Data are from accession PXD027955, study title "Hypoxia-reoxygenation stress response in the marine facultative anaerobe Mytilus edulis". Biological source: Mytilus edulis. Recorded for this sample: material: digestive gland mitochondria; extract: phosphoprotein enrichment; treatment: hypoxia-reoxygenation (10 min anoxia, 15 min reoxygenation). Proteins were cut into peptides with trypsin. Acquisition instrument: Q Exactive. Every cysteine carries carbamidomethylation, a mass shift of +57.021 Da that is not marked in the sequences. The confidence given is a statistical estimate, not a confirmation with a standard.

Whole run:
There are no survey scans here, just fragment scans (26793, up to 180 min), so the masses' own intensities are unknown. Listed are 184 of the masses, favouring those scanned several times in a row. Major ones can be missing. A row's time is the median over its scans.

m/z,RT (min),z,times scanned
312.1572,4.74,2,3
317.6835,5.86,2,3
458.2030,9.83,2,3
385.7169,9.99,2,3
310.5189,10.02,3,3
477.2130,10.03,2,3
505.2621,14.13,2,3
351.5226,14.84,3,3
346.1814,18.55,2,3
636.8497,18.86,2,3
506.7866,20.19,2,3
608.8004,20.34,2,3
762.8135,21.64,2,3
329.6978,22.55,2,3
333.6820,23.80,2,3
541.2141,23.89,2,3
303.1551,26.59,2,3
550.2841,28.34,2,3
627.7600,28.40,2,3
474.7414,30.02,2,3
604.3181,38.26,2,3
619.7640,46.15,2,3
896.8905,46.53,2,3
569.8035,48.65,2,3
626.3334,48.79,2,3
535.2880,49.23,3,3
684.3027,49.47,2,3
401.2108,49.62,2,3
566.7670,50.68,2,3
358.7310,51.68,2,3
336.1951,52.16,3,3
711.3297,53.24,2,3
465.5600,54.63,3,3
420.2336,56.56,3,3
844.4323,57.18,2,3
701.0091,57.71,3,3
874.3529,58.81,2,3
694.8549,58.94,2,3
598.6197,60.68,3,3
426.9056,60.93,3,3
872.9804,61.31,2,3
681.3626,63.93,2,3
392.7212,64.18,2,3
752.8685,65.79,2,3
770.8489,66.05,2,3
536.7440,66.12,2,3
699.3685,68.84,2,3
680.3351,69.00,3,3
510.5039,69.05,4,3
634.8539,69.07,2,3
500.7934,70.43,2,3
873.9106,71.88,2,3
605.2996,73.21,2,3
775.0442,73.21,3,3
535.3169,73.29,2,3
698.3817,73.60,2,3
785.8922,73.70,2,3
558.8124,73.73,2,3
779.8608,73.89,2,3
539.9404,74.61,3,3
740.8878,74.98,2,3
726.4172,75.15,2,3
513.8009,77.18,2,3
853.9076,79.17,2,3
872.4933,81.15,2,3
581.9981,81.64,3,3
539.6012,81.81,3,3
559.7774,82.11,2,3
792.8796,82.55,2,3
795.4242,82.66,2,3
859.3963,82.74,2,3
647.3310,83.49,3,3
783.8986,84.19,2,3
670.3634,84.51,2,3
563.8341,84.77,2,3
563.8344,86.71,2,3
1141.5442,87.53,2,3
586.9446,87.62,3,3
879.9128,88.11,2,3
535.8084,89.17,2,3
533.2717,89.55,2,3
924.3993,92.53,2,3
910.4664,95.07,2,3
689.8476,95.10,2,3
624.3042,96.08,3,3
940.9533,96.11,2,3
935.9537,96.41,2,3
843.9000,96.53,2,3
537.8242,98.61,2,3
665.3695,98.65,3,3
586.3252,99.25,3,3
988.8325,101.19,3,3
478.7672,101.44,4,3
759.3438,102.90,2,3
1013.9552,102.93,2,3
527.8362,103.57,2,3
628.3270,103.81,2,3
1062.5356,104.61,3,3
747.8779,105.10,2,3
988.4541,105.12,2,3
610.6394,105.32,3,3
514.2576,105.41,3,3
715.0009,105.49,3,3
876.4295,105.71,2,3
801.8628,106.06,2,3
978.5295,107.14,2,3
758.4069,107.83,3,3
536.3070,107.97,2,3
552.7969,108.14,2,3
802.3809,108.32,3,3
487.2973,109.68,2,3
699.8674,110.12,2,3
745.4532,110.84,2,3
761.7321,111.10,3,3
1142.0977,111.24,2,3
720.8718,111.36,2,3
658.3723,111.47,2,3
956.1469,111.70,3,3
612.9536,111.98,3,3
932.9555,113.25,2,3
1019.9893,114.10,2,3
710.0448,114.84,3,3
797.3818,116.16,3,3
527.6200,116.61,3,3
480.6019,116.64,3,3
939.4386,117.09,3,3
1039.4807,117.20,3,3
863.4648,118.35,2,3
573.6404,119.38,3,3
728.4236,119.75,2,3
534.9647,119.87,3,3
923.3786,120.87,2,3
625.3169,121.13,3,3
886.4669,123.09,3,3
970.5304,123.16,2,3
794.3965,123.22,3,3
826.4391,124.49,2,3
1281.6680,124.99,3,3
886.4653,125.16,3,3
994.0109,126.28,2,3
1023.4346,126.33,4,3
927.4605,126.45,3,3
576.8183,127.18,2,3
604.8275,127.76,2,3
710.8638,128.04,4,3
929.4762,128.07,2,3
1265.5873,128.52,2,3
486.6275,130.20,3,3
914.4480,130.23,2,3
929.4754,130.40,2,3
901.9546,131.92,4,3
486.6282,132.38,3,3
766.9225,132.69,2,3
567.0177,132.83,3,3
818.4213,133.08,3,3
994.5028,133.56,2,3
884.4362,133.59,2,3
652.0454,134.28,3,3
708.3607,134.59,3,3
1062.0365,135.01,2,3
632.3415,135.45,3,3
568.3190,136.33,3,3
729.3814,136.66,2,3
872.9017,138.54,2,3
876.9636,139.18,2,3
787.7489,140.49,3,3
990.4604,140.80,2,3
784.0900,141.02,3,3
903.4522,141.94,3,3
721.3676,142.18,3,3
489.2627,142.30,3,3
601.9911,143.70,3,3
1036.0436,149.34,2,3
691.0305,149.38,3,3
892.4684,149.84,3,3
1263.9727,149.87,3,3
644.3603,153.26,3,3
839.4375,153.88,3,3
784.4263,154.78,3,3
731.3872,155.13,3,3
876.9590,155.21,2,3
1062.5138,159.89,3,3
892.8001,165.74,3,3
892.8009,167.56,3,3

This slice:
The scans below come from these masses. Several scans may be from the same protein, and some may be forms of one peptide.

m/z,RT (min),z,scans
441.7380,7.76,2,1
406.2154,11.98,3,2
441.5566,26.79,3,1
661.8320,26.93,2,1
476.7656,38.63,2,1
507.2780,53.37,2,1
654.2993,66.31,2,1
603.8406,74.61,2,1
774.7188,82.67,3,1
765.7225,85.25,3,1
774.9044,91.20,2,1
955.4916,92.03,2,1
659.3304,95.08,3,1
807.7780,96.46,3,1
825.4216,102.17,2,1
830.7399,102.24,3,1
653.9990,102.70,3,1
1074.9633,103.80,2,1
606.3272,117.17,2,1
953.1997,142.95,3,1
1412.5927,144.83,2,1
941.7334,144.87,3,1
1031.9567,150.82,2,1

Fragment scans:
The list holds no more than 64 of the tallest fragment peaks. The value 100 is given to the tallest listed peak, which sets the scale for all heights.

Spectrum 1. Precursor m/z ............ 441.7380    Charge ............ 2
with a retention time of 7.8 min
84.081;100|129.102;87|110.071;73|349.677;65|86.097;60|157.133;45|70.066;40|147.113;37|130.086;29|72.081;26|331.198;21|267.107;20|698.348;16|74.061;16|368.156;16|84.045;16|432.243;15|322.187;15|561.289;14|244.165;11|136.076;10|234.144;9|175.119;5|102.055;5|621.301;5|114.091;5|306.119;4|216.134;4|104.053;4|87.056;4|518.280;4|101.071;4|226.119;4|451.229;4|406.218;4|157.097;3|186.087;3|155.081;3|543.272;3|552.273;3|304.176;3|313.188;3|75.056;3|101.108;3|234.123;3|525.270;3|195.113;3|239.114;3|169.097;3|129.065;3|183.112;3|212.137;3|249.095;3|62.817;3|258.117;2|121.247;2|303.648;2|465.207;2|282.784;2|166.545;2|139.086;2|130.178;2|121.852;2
Ion assignments:
147.113 y1+ +K
234.144 y2+ +S
331.198 y3+ +P
432.243 y4+ +T
561.289 y5+ +E
698.348 y6+ +H
349.677 y6++
406.218 y7++ +I
322.187 b3+ +AIH
451.229 b4+ +E
226.119 b4++
552.273 b5+ +T
129.102 y1-H2O+
130.086 y1-NH3+
216.134 y2-H2O+
313.188 y3-H2O+
543.272 y5-H2O+
304.176 b3-H2O+
157.133 a2+
239.114 internal HE-CO
267.107 internal HE
368.156 internal HET
465.207 internal HETP
70.066 Imm-P
74.061 Imm-T
84.045 Imm-E-H2O
84.081 Imm-K-NH3
86.097 Imm-L/I
101.108 Imm-K
102.055 Imm-E
110.071 Imm-H
Best candidate: AIHETPSK
Posterior probability: 99%
Other possibilities: none close

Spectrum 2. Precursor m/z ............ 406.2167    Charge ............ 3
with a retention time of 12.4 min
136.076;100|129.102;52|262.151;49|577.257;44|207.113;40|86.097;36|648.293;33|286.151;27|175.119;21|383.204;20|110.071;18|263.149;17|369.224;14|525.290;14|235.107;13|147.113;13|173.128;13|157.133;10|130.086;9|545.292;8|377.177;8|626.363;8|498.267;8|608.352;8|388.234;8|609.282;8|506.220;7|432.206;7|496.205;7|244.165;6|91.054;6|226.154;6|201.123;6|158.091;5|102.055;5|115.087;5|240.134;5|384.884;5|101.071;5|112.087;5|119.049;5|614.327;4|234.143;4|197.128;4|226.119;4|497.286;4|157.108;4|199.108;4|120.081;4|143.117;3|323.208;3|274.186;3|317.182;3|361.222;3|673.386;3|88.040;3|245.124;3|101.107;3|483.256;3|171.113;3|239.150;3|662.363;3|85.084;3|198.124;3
Ion assignments:
147.113 y1+ +K
234.143 y2+ +S
496.205 y4+ +DM(+15.99)
609.282 y5+ +I
286.151 b2+ +RE
383.204 b3+ +P
608.352 b5+ +PK
361.222 b6++ +I
129.102 y1-H2O+
130.086 y1-NH3+
317.182 y3-CH4SO+
432.206 y4-CH4SO+
545.292 y5-CH4SO+
673.386 y6-CH4SO+
483.256 b8-H2O++
384.884 prec-CH4SO+++
86.097 Imm-L/I
88.040 Imm-D
101.107 Imm-K
102.055 Imm-E
112.087 Imm-R-NH3
Best candidate: REPPKIDM(+15.99)SK
Posterior probability: 99%
Other possibilities: none close

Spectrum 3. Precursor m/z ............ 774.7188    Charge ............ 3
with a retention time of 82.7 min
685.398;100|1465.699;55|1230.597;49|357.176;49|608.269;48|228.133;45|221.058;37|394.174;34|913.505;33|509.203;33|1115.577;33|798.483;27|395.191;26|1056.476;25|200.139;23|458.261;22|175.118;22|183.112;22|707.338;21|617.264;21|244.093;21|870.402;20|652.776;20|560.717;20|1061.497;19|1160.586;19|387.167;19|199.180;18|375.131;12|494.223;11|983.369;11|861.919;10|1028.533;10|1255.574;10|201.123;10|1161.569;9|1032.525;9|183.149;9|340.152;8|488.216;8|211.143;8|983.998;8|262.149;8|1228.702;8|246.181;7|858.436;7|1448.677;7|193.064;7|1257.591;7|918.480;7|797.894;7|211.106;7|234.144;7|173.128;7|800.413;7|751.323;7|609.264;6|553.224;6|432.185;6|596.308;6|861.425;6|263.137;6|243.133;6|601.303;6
Ion assignments:
234.144 y2+ +SK
394.174 y3+ +C
509.203 y4+ +D
608.269 y5+ +V
707.338 y6+ +V
870.402 y7+ +Y
1056.476 y9+ +GE
1255.574 y11+ +AQ
1465.699 y13+ +PL
861.425 y16++ +GAK
228.133 b2+ +LN
357.176 b3+ +E
488.216 b4+ +M
601.303 b5+ +I
1448.677 y13-NH3+
211.106 b2-NH3+
340.152 b3-NH3+
200.139 a2+
1161.569 prec++
375.131 internal NEM
861.919 y16++ M+1
Best candidate: LNEMIGAKPLAQGEYVVDCSK
Posterior probability: 99%
Other possibilities: none close

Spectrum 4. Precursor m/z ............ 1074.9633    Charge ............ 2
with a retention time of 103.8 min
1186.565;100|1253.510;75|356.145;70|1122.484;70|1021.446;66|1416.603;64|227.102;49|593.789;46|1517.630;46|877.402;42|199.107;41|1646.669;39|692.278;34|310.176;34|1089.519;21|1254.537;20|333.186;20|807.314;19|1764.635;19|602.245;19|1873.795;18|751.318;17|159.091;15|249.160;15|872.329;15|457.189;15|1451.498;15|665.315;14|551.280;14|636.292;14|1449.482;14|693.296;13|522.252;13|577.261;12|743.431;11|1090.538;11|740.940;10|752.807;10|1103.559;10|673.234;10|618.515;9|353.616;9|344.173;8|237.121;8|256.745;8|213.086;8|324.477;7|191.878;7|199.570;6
Ion assignments:
333.186 y3+ +TGR
577.261 y5+ +ED
692.278 y6+ +D
807.314 y7+ +D
1021.446 y9+ +TL
1122.484 y10+ +T
1253.510 y11+ +M
1416.603 y12+ +Y
1517.630 y13+ +T
1646.669 y14+ +E
249.160 a2+
356.145 internal PEE
457.189 internal PEET
Best candidate: YLPEETYMTTLDDEDTGR
Posterior probability: 99%
Other possibilities: none close

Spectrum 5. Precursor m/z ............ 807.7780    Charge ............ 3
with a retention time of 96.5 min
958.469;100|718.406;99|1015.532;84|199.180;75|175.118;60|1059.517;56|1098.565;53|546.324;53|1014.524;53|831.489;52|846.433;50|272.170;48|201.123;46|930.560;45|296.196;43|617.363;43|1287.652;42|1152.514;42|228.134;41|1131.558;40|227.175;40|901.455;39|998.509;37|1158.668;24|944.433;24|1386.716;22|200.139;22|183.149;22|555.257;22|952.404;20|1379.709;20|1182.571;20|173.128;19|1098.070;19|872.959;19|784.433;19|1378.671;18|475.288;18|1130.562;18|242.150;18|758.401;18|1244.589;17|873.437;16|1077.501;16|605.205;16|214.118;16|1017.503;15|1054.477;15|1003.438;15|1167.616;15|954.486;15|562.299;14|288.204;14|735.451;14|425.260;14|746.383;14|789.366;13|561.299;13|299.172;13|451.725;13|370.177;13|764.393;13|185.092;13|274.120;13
Ion assignments:
546.324 y5+
617.363 y6+ +A
718.406 y7+ +T
831.489 y8+ +I
930.560 y9+ +V
1158.668 y11+ +DI
872.959 y17++
1098.070 y21++
227.175 b2+ +IL
1378.671 b13+
746.383 b14++ +I
296.196 b3-H2O+
199.180 a2+
Best candidate: ILSLSYAESGNKDIVITAGTQLK
Posterior probability: 90%
Other possibilities: none close

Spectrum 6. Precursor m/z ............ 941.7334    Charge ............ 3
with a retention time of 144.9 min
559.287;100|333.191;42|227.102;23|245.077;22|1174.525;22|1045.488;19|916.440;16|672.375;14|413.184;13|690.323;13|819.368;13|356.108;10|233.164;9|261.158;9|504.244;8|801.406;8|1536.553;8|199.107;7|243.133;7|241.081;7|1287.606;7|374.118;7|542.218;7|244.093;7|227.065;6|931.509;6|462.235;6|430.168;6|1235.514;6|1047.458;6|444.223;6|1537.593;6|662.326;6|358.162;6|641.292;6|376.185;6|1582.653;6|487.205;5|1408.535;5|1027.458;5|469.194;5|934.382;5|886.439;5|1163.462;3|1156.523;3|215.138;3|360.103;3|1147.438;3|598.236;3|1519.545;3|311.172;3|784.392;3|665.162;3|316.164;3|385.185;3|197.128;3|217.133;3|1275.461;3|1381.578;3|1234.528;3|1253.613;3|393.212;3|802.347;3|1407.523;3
Ion assignments:
333.191 y2+ +WK
462.235 y3+ +E
559.287 y4+ +P
672.375 y5+ +L
801.406 y6+ +E
916.440 y7+ +D
1045.488 y8+ +E
1174.525 y9+ +E
1287.606 y10+ +L
261.158 b2+ +LF
376.185 b3+ +D
504.244 b4+ +Q
690.323 b5+ +W
819.368 b6+ +E
934.382 b7+ +D
1163.462 b9+ +ND
1407.523 b11+ +ED
1536.553 b12+ +E
316.164 y2-NH3+
444.223 y3-H2O+
784.392 y6-NH3+
1027.458 y8-H2O+
1156.523 y9-H2O+
802.347 b6-NH3+
1275.461 b10-NH3+
1519.545 b12-NH3+
233.164 a2+
662.326 a5+
199.107 internal PE-CO
215.138 internal EL-CO
227.065 internal ED-H2O
227.102 internal PE
243.133 internal EL
244.093 internal DQ
245.077 internal ED
356.108 internal EDE-H2O
358.162 internal DEL
360.103 internal DED
374.118 internal EDE
413.184 internal PEW
430.168 internal DQW
487.205 internal EDEL
Best candidate: LFDQWEDNDEDELEEDELPEWK
Posterior probability: 99%
Other possibilities: none close

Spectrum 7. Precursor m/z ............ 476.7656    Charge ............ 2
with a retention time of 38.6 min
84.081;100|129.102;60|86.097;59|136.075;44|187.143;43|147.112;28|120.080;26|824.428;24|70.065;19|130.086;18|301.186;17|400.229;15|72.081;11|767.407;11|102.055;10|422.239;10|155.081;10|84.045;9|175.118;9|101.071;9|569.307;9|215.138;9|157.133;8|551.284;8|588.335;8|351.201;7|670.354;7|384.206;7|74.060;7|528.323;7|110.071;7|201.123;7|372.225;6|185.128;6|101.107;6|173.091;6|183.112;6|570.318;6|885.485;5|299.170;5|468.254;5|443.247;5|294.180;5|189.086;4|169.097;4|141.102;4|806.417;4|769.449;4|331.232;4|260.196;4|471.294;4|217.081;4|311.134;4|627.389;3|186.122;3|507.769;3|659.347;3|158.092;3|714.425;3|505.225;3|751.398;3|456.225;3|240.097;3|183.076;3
Ion assignments:
147.112 y1+ +K
294.180 y2+ +F
351.201 y3+ +G
422.239 y4+ +A
569.307 y5+ +F
670.354 y6+ +T
767.407 y7+ +P
384.206 y7++
824.428 y8+ +G
186.122 b2+ +KG
659.347 b7+
806.417 b8+ +F
129.102 y1-H2O+
130.086 y1-NH3+
169.097 b2-NH3+
101.107 a1+
468.254 prec-NH3++
70.065 Imm-P
74.060 Imm-T
84.081 Imm-K-NH3
120.080 Imm-F
Best candidate: KGPTFAGFK
Posterior probability: 99%
Other possibilities: none close
Another precursor seems to contribute: TLLSEGNSVKPQR, charge 3, m/z 476.93; its peaks: y1+ 175.118, b2+ 215.138, y3+ 400.229, y4+ 528.323, y5+ 627.389, y6+ 714.425, y8+ 885.485

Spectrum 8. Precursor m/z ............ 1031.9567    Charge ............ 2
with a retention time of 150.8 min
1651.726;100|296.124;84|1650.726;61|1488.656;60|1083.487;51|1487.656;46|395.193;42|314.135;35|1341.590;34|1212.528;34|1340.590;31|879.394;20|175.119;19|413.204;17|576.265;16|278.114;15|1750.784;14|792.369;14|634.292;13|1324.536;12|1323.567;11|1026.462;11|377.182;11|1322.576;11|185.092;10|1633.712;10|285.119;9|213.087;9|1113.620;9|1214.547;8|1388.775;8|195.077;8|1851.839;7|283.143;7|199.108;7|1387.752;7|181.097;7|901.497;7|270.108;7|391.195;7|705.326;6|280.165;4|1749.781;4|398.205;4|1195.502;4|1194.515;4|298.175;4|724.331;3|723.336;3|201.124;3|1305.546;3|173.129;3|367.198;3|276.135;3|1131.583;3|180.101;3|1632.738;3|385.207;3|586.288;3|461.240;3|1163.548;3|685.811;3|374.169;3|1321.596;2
Ion assignments: no ion series assigned
Best candidate: unassigned

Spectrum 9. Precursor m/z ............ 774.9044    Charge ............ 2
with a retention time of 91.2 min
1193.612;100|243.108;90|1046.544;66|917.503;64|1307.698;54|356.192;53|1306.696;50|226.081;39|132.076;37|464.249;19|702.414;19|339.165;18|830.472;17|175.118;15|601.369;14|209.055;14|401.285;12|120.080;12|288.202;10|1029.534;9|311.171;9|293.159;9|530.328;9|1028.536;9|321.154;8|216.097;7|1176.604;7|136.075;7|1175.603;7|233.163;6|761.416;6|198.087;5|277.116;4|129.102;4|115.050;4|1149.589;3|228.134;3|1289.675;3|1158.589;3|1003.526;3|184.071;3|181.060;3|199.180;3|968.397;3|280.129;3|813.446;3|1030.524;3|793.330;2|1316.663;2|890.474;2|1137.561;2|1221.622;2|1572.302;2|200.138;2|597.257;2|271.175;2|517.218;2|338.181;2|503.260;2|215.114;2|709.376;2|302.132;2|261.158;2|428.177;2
Ion assignments:
175.118 y1+ +R
288.202 y2+ +L
401.285 y3+ +I
530.328 y4+ +E
601.369 y5+ +A
702.414 y6+ +T
830.472 y7+ +Q
917.503 y8+ +S
1046.544 y9+ +E
1193.612 y10+ +F
1306.696 y11+ +L
243.108 b2+ +NQ
356.192 b3+ +L
503.260 b4+ +F
271.175 y2-NH3+
813.446 y7-NH3+
1028.536 y9-H2O+
1175.603 y10-H2O+
1289.675 y11-NH3+
226.081 b2-NH3+
338.181 b3-H2O+
339.165 b3-NH3+
215.114 a2+
198.087 internal SQ-H2O
216.097 internal SQ
233.163 internal LF-CO
261.158 internal LF
277.116 internal FE
302.132 internal TAE
120.080 Imm-F
1029.534 y9-H2O+ M+1
1176.604 y10-H2O+ M+1
1307.698 y11+ M+1
Best candidate: NQLFESQTAEILR
Posterior probability: 99%
Other possibilities: none close

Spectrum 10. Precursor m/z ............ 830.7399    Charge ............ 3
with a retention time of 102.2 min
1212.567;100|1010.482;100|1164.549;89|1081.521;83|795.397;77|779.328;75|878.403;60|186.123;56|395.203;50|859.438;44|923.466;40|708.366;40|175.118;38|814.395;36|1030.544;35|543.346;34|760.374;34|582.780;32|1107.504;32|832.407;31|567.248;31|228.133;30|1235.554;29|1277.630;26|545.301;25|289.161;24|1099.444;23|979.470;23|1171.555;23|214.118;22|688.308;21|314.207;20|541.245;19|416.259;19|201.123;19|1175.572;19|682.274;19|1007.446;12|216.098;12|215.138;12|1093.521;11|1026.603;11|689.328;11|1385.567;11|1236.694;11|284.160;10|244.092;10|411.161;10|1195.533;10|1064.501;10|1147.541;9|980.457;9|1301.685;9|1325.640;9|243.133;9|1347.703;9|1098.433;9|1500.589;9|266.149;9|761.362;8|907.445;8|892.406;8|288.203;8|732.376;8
Ion assignments:
175.118 y1+ +R
288.203 y2+ +L
416.259 y3+ +Q
545.301 y4+ +E
708.366 y5+ +Y
795.397 y6+ +S
923.466 y7+ +Q
1010.482 y8+ +S
1081.521 y9+ +A
1212.567 y10+ +M
1325.640 y11+ +I
832.407 b8+
979.470 b9+ +F
1093.521 b10+ +N
1164.549 b11+ +A
582.780 b11++
1277.630 b12+ +I
1064.501 y9-NH3+
1195.533 y10-NH3+
814.395 b8-H2O+
1147.541 b11-NH3+
216.098 internal SQ
Best candidate: KLGTDESTFNAIMASQSYEQLR via the M+1 peak
Posterior probability: 99%
Other possibilities: none close

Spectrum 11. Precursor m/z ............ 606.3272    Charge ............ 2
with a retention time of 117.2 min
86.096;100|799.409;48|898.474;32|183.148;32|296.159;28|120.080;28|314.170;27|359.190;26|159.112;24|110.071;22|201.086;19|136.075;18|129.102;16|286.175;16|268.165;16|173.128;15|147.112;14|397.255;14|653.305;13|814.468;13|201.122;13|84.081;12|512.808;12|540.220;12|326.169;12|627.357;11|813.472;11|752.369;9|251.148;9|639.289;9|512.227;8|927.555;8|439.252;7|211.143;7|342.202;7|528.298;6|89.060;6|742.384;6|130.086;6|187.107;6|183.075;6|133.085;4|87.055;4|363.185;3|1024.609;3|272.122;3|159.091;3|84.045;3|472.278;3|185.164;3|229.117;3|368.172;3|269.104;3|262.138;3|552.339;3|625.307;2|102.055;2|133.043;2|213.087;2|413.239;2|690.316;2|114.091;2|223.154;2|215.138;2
Ion assignments:
147.112 y1+ +K
397.255 y3+ +HL
528.298 y4+ +M
627.357 y5+ +V
742.384 y6+ +D
799.409 y7+ +G
898.474 y8+ +V
201.086 b2+ +(+42.01)-AS
314.170 b3+ +L
413.239 b4+ +V
129.102 y1-H2O+
130.086 y1-NH3+
363.185 y6-NH3++
183.075 b2-H2O+
296.159 b3-H2O+
286.175 a3+
173.128 internal SL-CO
201.122 internal SL
223.154 internal HL-CO
251.148 internal HL
269.104 internal MH
272.122 internal VGD
368.172 internal VMH
84.081 Imm-K-NH3
86.096 Imm-L/I
110.071 Imm-H
Best candidate: (+42.01)-ASLVGDVMHLK
Posterior probability: 99%
Other possibilities: none close

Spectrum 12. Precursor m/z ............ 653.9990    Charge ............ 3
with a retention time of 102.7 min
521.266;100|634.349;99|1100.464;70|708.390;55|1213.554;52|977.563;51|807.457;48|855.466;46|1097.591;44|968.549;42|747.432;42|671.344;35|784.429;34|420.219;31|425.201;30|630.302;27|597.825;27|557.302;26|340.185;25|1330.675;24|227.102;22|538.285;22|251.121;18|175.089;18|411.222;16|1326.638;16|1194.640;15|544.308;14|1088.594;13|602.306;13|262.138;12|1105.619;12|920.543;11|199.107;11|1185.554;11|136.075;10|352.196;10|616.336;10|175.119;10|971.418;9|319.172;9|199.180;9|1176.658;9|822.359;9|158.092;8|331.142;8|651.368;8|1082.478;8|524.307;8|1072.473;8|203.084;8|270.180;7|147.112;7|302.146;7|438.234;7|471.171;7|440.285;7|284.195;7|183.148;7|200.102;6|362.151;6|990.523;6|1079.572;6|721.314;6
Ion assignments:
175.119 y1+ +R
319.172 y3+ +SG
420.219 y4+ +T
521.266 y5+ +T
634.349 y6+ +L
747.432 y7+ +I
1330.675 y12+
630.302 b5+
971.418 b8+ +PDE
1100.464 b9+ +E
1213.554 b10+ +I
1326.638 b11+ +I
158.092 y1-NH3+
302.146 y3-NH3+
616.336 y6-H2O+
362.151 b3-H2O+
251.121 a2+
602.306 a5+
1072.473 a9+
1185.554 a10+
352.196 internal TIH
471.171 internal PDEE
Best candidate: MFTIHPDEEIILTTSGR
Posterior probability: 99%
Other possibilities: none close
Another precursor seems to contribute: MAQGLVGLIYDK, charge 2, m/z 654.35; its peaks: y1+ 147.112, b2+ 203.084, y2+ 262.138, b3+ 331.142, y3+ 425.201, y4+ 538.285, y5+ 651.368, y6+ 708.390, y7+ 807.457, y8+ 920.543, y9+ 977.563, y10+ 1105.619, y11+ 1176.658

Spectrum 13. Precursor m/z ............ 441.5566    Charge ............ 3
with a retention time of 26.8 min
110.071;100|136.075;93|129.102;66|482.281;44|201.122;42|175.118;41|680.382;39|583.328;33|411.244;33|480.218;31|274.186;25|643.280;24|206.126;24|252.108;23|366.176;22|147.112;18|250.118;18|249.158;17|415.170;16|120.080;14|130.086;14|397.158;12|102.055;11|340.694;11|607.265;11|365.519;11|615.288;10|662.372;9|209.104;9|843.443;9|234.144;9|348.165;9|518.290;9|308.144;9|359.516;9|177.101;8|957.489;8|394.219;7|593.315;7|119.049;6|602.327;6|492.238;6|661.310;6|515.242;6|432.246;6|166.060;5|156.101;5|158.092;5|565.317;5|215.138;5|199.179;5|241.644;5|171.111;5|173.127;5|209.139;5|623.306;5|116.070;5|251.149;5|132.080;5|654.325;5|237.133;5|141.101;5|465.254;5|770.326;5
Ion assignments:
175.118 y1+ +R
274.186 y2+ +V
411.244 y3+ +H
206.126 y3++
482.281 y4+ +A
241.644 y4++
583.328 y5+ +T
680.382 y6+ +P
340.694 y6++
843.443 y7+ +Y
957.489 y8+ +N
365.519 y9+++ +H
366.176 b3+ +DIH
480.218 b4+ +N
643.280 b5+ +Y
158.092 y1-NH3+
394.219 y3-NH3+
465.254 y4-NH3+
565.317 y5-H2O+
662.372 y6-H2O+
348.165 b3-H2O+
201.122 a2+
615.288 a5+
209.104 internal AH
209.139 internal HV-CO
237.133 internal HV
251.149 internal IH
252.108 internal HN
415.170 internal HNY
110.071 Imm-H
136.075 Imm-Y
Best candidate: DIHNYPTAHVR
Posterior probability: 99%
Other possibilities: none close

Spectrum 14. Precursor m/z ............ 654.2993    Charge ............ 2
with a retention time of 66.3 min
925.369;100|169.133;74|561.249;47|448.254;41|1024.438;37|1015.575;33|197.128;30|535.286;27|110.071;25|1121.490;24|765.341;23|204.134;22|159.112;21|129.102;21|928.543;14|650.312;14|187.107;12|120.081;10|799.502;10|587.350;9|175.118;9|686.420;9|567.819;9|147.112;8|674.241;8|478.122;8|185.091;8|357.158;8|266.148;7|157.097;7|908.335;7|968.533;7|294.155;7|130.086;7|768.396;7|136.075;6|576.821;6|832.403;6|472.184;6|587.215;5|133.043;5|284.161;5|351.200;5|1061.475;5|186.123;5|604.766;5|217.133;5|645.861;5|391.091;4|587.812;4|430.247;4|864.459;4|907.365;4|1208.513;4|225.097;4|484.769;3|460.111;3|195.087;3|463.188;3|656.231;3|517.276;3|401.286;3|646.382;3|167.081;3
Ion assignments:
147.112 y1+ +K
204.134 y2+ +G
351.200 y3+ +F
448.254 y4+ +P
535.286 y5+ +S
650.312 y6+ +D
765.341 y7+ +D
925.369 y8+ +C
463.188 y8++
1024.438 y9+ +V
1121.490 y10+ +P
561.249 y10++
1208.513 y11+ +S
604.766 y11++
187.107 b2+ +VS
284.161 b3+ +P
129.102 y1-H2O+
130.086 y1-NH3+
186.123 y2-H2O+
430.247 y4-H2O+
517.276 y5-H2O+
907.365 y8-H2O+
908.335 y8-NH3+
266.148 b3-H2O+
159.112 a2+
157.097 internal SP-CO
167.081 internal SP-H2O
169.133 internal PV-CO
185.091 internal SP
197.128 internal PV
357.158 internal PVC
391.091 internal CDD
472.184 internal PVCD
478.122 internal CDDS
587.215 internal PVCDD
674.241 internal PVCDDS
120.081 Imm-F
133.043 Imm-C(cam)
Best candidate: VSPVCDDSPFGK
Posterior probability: 99%
Other possibilities: none close

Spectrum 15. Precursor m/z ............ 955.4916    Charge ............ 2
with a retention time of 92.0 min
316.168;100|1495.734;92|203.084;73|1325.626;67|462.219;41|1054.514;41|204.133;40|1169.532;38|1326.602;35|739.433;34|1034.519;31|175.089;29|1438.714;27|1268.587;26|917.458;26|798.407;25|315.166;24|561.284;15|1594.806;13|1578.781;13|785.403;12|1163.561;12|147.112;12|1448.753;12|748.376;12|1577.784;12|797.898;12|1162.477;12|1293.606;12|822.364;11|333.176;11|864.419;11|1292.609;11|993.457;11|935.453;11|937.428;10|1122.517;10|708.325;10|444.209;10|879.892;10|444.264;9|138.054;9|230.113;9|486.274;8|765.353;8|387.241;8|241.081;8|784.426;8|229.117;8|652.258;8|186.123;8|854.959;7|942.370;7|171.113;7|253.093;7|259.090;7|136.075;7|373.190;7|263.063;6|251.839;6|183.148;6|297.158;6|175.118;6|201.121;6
Ion assignments:
147.112 y1+ +K
204.133 y2+ +G
333.176 y3+ +E
462.219 y4+ +E
561.284 y5+ +V
917.458 y8+ +DQL
1054.514 y9+ +H
1169.532 y10+ +D
1325.626 y12+ +GV
1438.714 y13+ +L
1495.734 y14+ +G
748.376 y14++
1594.806 y15+ +V
797.898 y15++
203.084 b2+ +MA
316.168 b3+ +L
1448.753 b14+
1577.784 b15+ +E
186.123 y2-H2O+
315.166 y3-H2O+
444.209 y4-H2O+
784.426 y7-H2O+
785.403 y7-NH3+
175.089 a2+
171.113 internal GL
201.121 internal VE-CO
229.117 internal VE
241.081 internal EE-H2O
253.093 internal DH
259.090 internal EE
1578.781 b15+ M+1
Best candidate: MALVGLGVDHDQLVEEGK
Posterior probability: 99%
Other possibilities: none close

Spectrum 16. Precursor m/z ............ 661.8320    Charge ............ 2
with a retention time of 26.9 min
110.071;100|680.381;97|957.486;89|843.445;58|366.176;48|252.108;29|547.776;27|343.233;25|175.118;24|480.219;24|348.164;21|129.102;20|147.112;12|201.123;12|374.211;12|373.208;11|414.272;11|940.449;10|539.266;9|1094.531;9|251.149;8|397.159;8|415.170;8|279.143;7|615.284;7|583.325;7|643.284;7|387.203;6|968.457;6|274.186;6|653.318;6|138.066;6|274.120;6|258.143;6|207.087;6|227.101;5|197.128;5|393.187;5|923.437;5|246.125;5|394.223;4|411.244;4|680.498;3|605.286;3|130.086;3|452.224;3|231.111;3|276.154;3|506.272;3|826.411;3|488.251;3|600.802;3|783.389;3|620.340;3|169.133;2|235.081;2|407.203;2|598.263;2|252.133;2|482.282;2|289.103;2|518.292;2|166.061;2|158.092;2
Same neutral mass as scan 13, in a different charge state and at about the same time. Recurring here: scan 13's y1+, y2+, y3+, y4+, y5+, y6+, y7+ and y8+.
Ion assignments:
175.118 y1+ +R
274.186 y2+ +V
411.244 y3+ +H
482.282 y4+ +A
583.325 y5+ +T
680.381 y6+ +P
843.445 y7+ +Y
957.486 y8+ +N
547.776 y9++ +H
366.176 b3+ +DIH
480.219 b4+ +N
643.284 b5+ +Y
158.092 y1-NH3+
826.411 y7-NH3+
539.266 y9-NH3++
348.164 b3-H2O+
201.123 a2+
452.224 a4+
615.284 a5+
653.318 prec-NH3++
251.149 internal IH
252.108 internal HN
407.203 internal PTAH
415.170 internal HNY
506.272 internal PTAHV
110.071 Imm-H
Best candidate: DIHNYPTAHVR
Posterior probability: 99%
Other possibilities: none close

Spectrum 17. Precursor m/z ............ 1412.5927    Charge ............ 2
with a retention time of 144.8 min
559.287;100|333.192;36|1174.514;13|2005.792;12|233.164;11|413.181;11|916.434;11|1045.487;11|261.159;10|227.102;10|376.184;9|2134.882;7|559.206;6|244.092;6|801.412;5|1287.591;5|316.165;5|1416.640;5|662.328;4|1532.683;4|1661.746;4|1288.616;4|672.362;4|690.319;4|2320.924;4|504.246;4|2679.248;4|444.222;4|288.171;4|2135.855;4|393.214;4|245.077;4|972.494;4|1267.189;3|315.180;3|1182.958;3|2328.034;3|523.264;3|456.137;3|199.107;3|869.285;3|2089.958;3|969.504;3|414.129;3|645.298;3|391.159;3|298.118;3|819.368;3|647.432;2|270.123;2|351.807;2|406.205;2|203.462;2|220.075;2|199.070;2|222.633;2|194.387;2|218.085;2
Compared with scan 6, the neutral mass is about 0.99 Da heavier. The peaks in common include scan 6's y2+, y4+, y5+, y6+, y7+, y8+, y9+ and y10+.
Ion assignments:
333.192 y2+ +WK
559.287 y4+ +PE
672.362 y5+ +L
801.412 y6+ +E
916.434 y7+ +D
1045.487 y8+ +E
1174.514 y9+ +E
1287.591 y10+ +L
1416.640 y11+ +E
2005.792 y16+
2134.882 y17+ +E
2320.924 y18+ +W
261.159 b2+ +LF
376.184 b3+ +D
504.246 b4+ +Q
690.319 b5+ +W
819.368 b6+ +E
315.180 y2-H2O+
316.165 y2-NH3+
444.222 y3-H2O+
233.164 a2+
662.328 a5+
199.107 internal PE-CO
227.102 internal PE
244.092 internal DQ
245.077 internal ED
391.159 internal FDQ
413.181 internal PEW
Best candidate: LFDQWEDN(+0.98)DEDELEEDELPEWK
Posterior probability: 80%
Other possibilities: none close

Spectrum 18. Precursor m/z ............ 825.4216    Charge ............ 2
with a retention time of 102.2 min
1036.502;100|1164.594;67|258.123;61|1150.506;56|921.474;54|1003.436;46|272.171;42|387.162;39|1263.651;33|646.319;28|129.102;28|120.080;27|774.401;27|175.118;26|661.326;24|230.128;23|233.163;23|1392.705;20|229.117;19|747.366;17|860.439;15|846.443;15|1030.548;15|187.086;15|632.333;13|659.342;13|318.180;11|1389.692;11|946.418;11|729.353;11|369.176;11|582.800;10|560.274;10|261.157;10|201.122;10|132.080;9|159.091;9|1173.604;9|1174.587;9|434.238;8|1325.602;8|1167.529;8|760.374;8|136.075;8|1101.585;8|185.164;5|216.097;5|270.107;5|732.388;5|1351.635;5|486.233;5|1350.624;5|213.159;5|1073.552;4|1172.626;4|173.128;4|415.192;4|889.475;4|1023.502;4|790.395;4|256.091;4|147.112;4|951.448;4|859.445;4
Ion assignments:
175.118 y1+ +R
560.274 y4+ +QQE
661.326 y5+ +T
774.401 y6+ +L
921.474 y7+ +F
1036.502 y8+ +D
1164.594 y9+ +K
582.800 y9++
1263.651 y10+ +V
632.333 y10++
1392.705 y11+ +E
258.123 b2+ +AW
387.162 b3+ +E
486.233 b4+ +V
729.353 b6+ +KD
415.192 y3-NH3+
230.128 a2+
201.122 internal EV-CO
229.117 internal EV
233.163 internal FL-CO
261.157 internal FL
120.080 Imm-F
159.091 Imm-W
Best candidate: AWEVKDFLTQQER
Posterior probability: 99%
Other possibilities: none close

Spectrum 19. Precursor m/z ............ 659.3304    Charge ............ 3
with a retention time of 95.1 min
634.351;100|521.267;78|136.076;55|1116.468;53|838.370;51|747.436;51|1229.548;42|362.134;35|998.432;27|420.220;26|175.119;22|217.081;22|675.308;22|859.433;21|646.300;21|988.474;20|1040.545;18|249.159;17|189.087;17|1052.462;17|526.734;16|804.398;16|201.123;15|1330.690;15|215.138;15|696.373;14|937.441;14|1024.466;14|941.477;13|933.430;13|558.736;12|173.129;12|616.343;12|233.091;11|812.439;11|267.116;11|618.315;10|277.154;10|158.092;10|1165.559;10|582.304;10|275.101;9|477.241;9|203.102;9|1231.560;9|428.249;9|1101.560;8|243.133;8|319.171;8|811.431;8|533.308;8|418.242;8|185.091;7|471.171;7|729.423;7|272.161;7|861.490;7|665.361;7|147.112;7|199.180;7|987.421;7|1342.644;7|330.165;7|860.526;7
Compared with scan 12, the neutral mass is about 15.99 Da heavier. Shared peaks include scan 12's y1+, y3+, y4+, y5+, y6+, y7+ and y12+. Moved by the same mass: scan 12's b5+ to 646.300, b8+ to 987.421, b9+ to 1116.468, b10+ to 1229.548, b11+ to 1342.644.
Ion assignments:
175.119 y1+ +R
319.171 y3+ +SG
420.220 y4+ +T
521.267 y5+ +T
634.351 y6+ +L
747.436 y7+ +I
860.526 y8+ +I
1330.690 y12+
646.300 b5+
987.421 b8+ +PDE
1116.468 b9+ +E
558.736 b9++
1229.548 b10+ +I
1342.644 b11+ +I
158.092 y1-NH3+
616.343 y6-H2O+
729.423 y7-H2O+
582.304 b5-CH4SO+
1052.462 b9-CH4SO+
267.116 a2+
185.091 internal TT-H2O
189.087 internal TS
203.102 internal TT
215.138 internal TI
243.133 internal EI
471.171 internal PDEE
Best candidate: M(+15.99)FTIHPDEEIILTTSGR
Posterior probability: 99%
Other possibilities: none close

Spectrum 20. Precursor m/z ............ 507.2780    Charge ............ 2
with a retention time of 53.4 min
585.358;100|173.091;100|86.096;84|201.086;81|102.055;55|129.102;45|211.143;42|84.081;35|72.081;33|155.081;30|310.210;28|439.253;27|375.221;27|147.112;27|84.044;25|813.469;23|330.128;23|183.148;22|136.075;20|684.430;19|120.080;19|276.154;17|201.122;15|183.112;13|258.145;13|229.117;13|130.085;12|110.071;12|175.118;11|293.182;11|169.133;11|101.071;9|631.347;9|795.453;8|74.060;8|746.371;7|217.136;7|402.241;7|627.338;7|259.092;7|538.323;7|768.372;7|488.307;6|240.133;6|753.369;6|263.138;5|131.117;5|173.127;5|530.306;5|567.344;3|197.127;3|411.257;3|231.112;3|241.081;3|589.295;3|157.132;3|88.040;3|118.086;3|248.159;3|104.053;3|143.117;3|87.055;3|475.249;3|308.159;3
Ion assignments:
147.112 y1+ +K
276.154 y2+ +E
375.221 y3+ +V
488.307 y4+ +L
585.358 y5+ +P
293.182 y5++
684.430 y6+ +V
813.469 y7+ +E
201.086 b2+ +AE
330.128 b3+ +E
129.102 y1-H2O+
130.085 y1-NH3+
258.145 y2-H2O+
567.344 y5-H2O+
795.453 y7-H2O+
173.091 a2+
169.133 internal VP-CO
183.148 internal PL-CO
197.127 internal VP
201.122 internal EV-CO
211.143 internal PL
229.117 internal EV
241.081 internal EE-H2O
259.092 internal EE
310.210 internal VPL
439.253 internal EVPL
72.081 Imm-V
84.044 Imm-E-H2O
84.081 Imm-K-NH3
86.096 Imm-L/I
102.055 Imm-E
Best candidate: AEEVPLVEK
Posterior probability: 99%
Other possibilities: none close

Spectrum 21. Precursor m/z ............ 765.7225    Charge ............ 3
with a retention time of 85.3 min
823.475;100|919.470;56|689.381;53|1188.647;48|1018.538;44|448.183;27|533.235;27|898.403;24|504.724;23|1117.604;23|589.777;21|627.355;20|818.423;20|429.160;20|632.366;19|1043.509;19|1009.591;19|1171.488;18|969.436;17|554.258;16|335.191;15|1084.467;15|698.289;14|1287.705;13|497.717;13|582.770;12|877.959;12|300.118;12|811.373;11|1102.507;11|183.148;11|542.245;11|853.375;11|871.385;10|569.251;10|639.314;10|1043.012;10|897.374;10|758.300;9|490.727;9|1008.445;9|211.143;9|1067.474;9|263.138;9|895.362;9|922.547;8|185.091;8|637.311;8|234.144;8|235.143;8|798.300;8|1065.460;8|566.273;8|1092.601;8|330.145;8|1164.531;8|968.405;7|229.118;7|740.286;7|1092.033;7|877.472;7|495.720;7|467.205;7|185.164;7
Ion assignments:
234.144 y2+ +SK
335.191 y3+ +T
689.381 y7+
818.423 y8+ +E
919.470 y9+ +T
1018.538 y10+ +V
1117.604 y11+ +V
1188.647 y12+ +A
1287.705 y13+ +V
1043.012 y20++
211.143 b2+ +LP
542.245 b5+ +SDE
871.385 b8+ +PMT
1008.445 b9+ +H
504.724 b9++
554.258 b10++ +V
589.777 b11++ +A
639.314 b12++ +V
853.375 b8-H2O+
495.720 b9-H2O++
183.148 a2+
185.091 internal PS
300.118 internal PSD
330.145 internal PMT
429.160 internal PSDE
467.205 internal PMTH
566.273 internal PMTHV
637.311 internal PMTHVA
1043.509 y20++ M+1
Best candidate: LPSDEPMTHVAVVTEGPSLTSK
Posterior probability: 99%
Other possibilities: none close

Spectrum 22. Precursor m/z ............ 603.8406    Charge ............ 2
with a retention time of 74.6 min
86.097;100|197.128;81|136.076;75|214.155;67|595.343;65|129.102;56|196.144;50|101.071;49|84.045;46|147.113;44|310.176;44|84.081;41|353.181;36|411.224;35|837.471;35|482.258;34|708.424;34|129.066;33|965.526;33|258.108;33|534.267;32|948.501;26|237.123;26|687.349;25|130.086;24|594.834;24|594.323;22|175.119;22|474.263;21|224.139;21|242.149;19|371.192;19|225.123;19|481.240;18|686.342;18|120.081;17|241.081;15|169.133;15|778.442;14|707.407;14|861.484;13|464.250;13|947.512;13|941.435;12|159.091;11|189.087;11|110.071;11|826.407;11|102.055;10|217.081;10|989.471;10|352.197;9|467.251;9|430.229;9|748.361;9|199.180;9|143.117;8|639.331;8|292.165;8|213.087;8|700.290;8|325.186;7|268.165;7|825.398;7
Ion assignments:
147.113 y1+ +K
310.176 y2+ +Y
411.224 y3+ +T
482.258 y4+ +A
595.343 y5+ +I
708.424 y6+ +I
837.471 y7+ +E
965.526 y8+ +Q
242.149 b2+ +QI
129.102 y1-H2O+
130.086 y1-NH3+
292.165 y2-H2O+
464.250 y4-H2O+
947.512 y8-H2O+
948.501 y8-NH3+
474.263 y8-H2O++
224.139 b2-H2O+
225.123 b2-NH3+
352.197 b3-H2O+
353.181 b3-NH3+
481.240 b4-H2O+
594.323 b5-H2O+
707.407 b6-H2O+
778.442 b7-H2O+
101.071 a1+
214.155 a2+
594.834 prec-H2O++
258.108 internal QE
371.192 internal IQE
84.045 Imm-E-H2O
84.081 Imm-K-NH3
86.097 Imm-L/I
102.055 Imm-E
136.076 Imm-Y
Best candidate: QIQEIIATYK
Posterior probability: 99%
Other possibilities: none close

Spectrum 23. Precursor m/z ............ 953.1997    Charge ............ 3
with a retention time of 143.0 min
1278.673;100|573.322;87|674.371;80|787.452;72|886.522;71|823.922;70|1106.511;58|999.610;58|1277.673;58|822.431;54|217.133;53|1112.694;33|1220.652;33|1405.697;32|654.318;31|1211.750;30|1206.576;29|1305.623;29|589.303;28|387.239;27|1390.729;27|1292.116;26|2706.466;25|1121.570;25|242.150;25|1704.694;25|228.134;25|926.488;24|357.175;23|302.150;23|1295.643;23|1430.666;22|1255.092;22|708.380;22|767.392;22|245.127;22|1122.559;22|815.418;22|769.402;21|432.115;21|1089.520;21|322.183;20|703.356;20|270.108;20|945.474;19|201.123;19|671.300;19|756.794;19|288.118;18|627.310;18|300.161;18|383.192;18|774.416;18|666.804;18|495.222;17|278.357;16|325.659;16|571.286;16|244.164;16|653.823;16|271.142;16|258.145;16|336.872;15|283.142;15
Ion assignments:
573.322 y5+
674.371 y6+ +T
787.452 y7+ +L
886.522 y8+ +V
999.610 y9+ +L
1112.694 y10+ +I
1211.750 y11+ +V
322.183 b3+ +LAH
774.416 b8+
589.303 b12++
653.823 b13++ +E
1405.697 b14+ +V
703.356 b14++
767.392 b15++ +Q
823.922 b16++ +L
258.145 y2-H2O+
945.474 b10-NH3+
815.418 b16-NH3++
283.142 internal PAN
357.175 internal QEV
Best candidate: LAHPANLGSTSQEVQLVILVLTPTVEK
Posterior probability: 90%
Other possibilities: none close

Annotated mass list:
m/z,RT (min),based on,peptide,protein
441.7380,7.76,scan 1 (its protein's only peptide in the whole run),AIHETPSK,Uncharacterized protein (A0A8S3UD98) (rests on one peptide)
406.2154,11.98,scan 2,REPPKIDM(+15.99)SK,"LRP chaperone MESD,LDLR chaperone boca (A0A8S3SQF4)"
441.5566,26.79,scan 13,DIHNYPTAHVR,Uncharacterized protein (A0A8S3RLA1)
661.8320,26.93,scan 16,DIHNYPTAHVR,Uncharacterized protein (A0A8S3RLA1)
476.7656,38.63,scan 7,KGPTFAGFK,Uncharacterized protein (A0A8S3RLA1)
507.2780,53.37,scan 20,AEEVPLVEK,Uncharacterized protein (A0A8S3RLA1)
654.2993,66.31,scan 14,VSPVCDDSPFGK,Uncharacterized protein (A0A8S3RLA1)
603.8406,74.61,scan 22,QIQEIIATYK,Annexin (A0A8S3Q2H6)
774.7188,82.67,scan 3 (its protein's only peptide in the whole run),LNEMIGAKPLAQGEYVVDCSK,CTSD (A0A8S3QMP9) (rests on one peptide)
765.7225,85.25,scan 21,LPSDEPMTHVAVVTEGPSLTSK,QCR2 (A0A8S3U2W9)
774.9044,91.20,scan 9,NQLFESQTAEILR,QCR2 (A0A8S3U2W9)
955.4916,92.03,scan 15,MALVGLGVDHDQLVEEGK,QCR2 (A0A8S3U2W9)
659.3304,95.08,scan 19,M(+15.99)FTIHPDEEIILTTSGR,Uncharacterized protein (A0A8S3RLA1)
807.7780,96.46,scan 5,ILSLSYAESGNKDIVITAGTQLK,Uncharacterized protein (A0A8S3UWB9)
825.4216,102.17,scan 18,AWEVKDFLTQQER,"LRP chaperone MESD,LDLR chaperone boca (A0A8S3SQF4)"
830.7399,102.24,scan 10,KLGTDESTFNAIMASQSYEQLR via the M+1 peak,Annexin (A0A8S3Q2H6)
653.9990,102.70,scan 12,MFTIHPDEEIILTTSGR,Uncharacterized protein (A0A8S3RLA1)
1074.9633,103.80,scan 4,YLPEETYMTTLDDEDTGR,Uncharacterized protein (A0A8S3UWB9)
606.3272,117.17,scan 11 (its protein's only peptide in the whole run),(+42.01)-ASLVGDVMHLK,MTX (A0A8S3SPY8) (rests on one peptide)
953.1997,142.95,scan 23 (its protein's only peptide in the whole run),LAHPANLGSTSQEVQLVILVLTPTVEK,SLC4A11 (A0A8S3SD04) (rests on one peptide)
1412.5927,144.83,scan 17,LFDQWEDN(+0.98)DEDELEEDELPEWK (uncertain),"LRP chaperone MESD,LDLR chaperone boca (A0A8S3SQF4), if the peptide is right"
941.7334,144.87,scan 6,LFDQWEDNDEDELEEDELPEWK,"LRP chaperone MESD,LDLR chaperone boca (A0A8S3SQF4)"
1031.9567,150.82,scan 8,unlabelled,-

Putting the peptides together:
- Scans 2, 6 and 18: 3 peptides of LRP chaperone MESD,LDLR chaperone boca (MEDL_36422, A0A8S3SQF4). These scans cover residues 58-89 and 161-173 of its 240 residues. Scan 17 may belong here too.
- Scans 4 and 5: 2 peptides of Uncharacterized protein (MEDL_57532, A0A8S3UWB9). These scans cover residues 494-534 of its 607 residues.
- Scans 7, 12, 13, 14, 16, 19 and 20: 5 peptides of Uncharacterized protein (MEDL_24099, A0A8S3RLA1). These scans cover residues 359-375, 473-484, 539-558 and 617-625 of its 721 residues.
- Scans 9, 15 and 21: 3 peptides of QCR2 (MEDL_49481, A0A8S3U2W9). These scans cover residues 127-139, 214-231 and 258-279 of its 531 residues.
- Scans 10 and 22: 2 peptides of Annexin (MEDL_5833, A0A8S3Q2H6). These scans cover residues 119-128 and 184-205 of its 222 residues.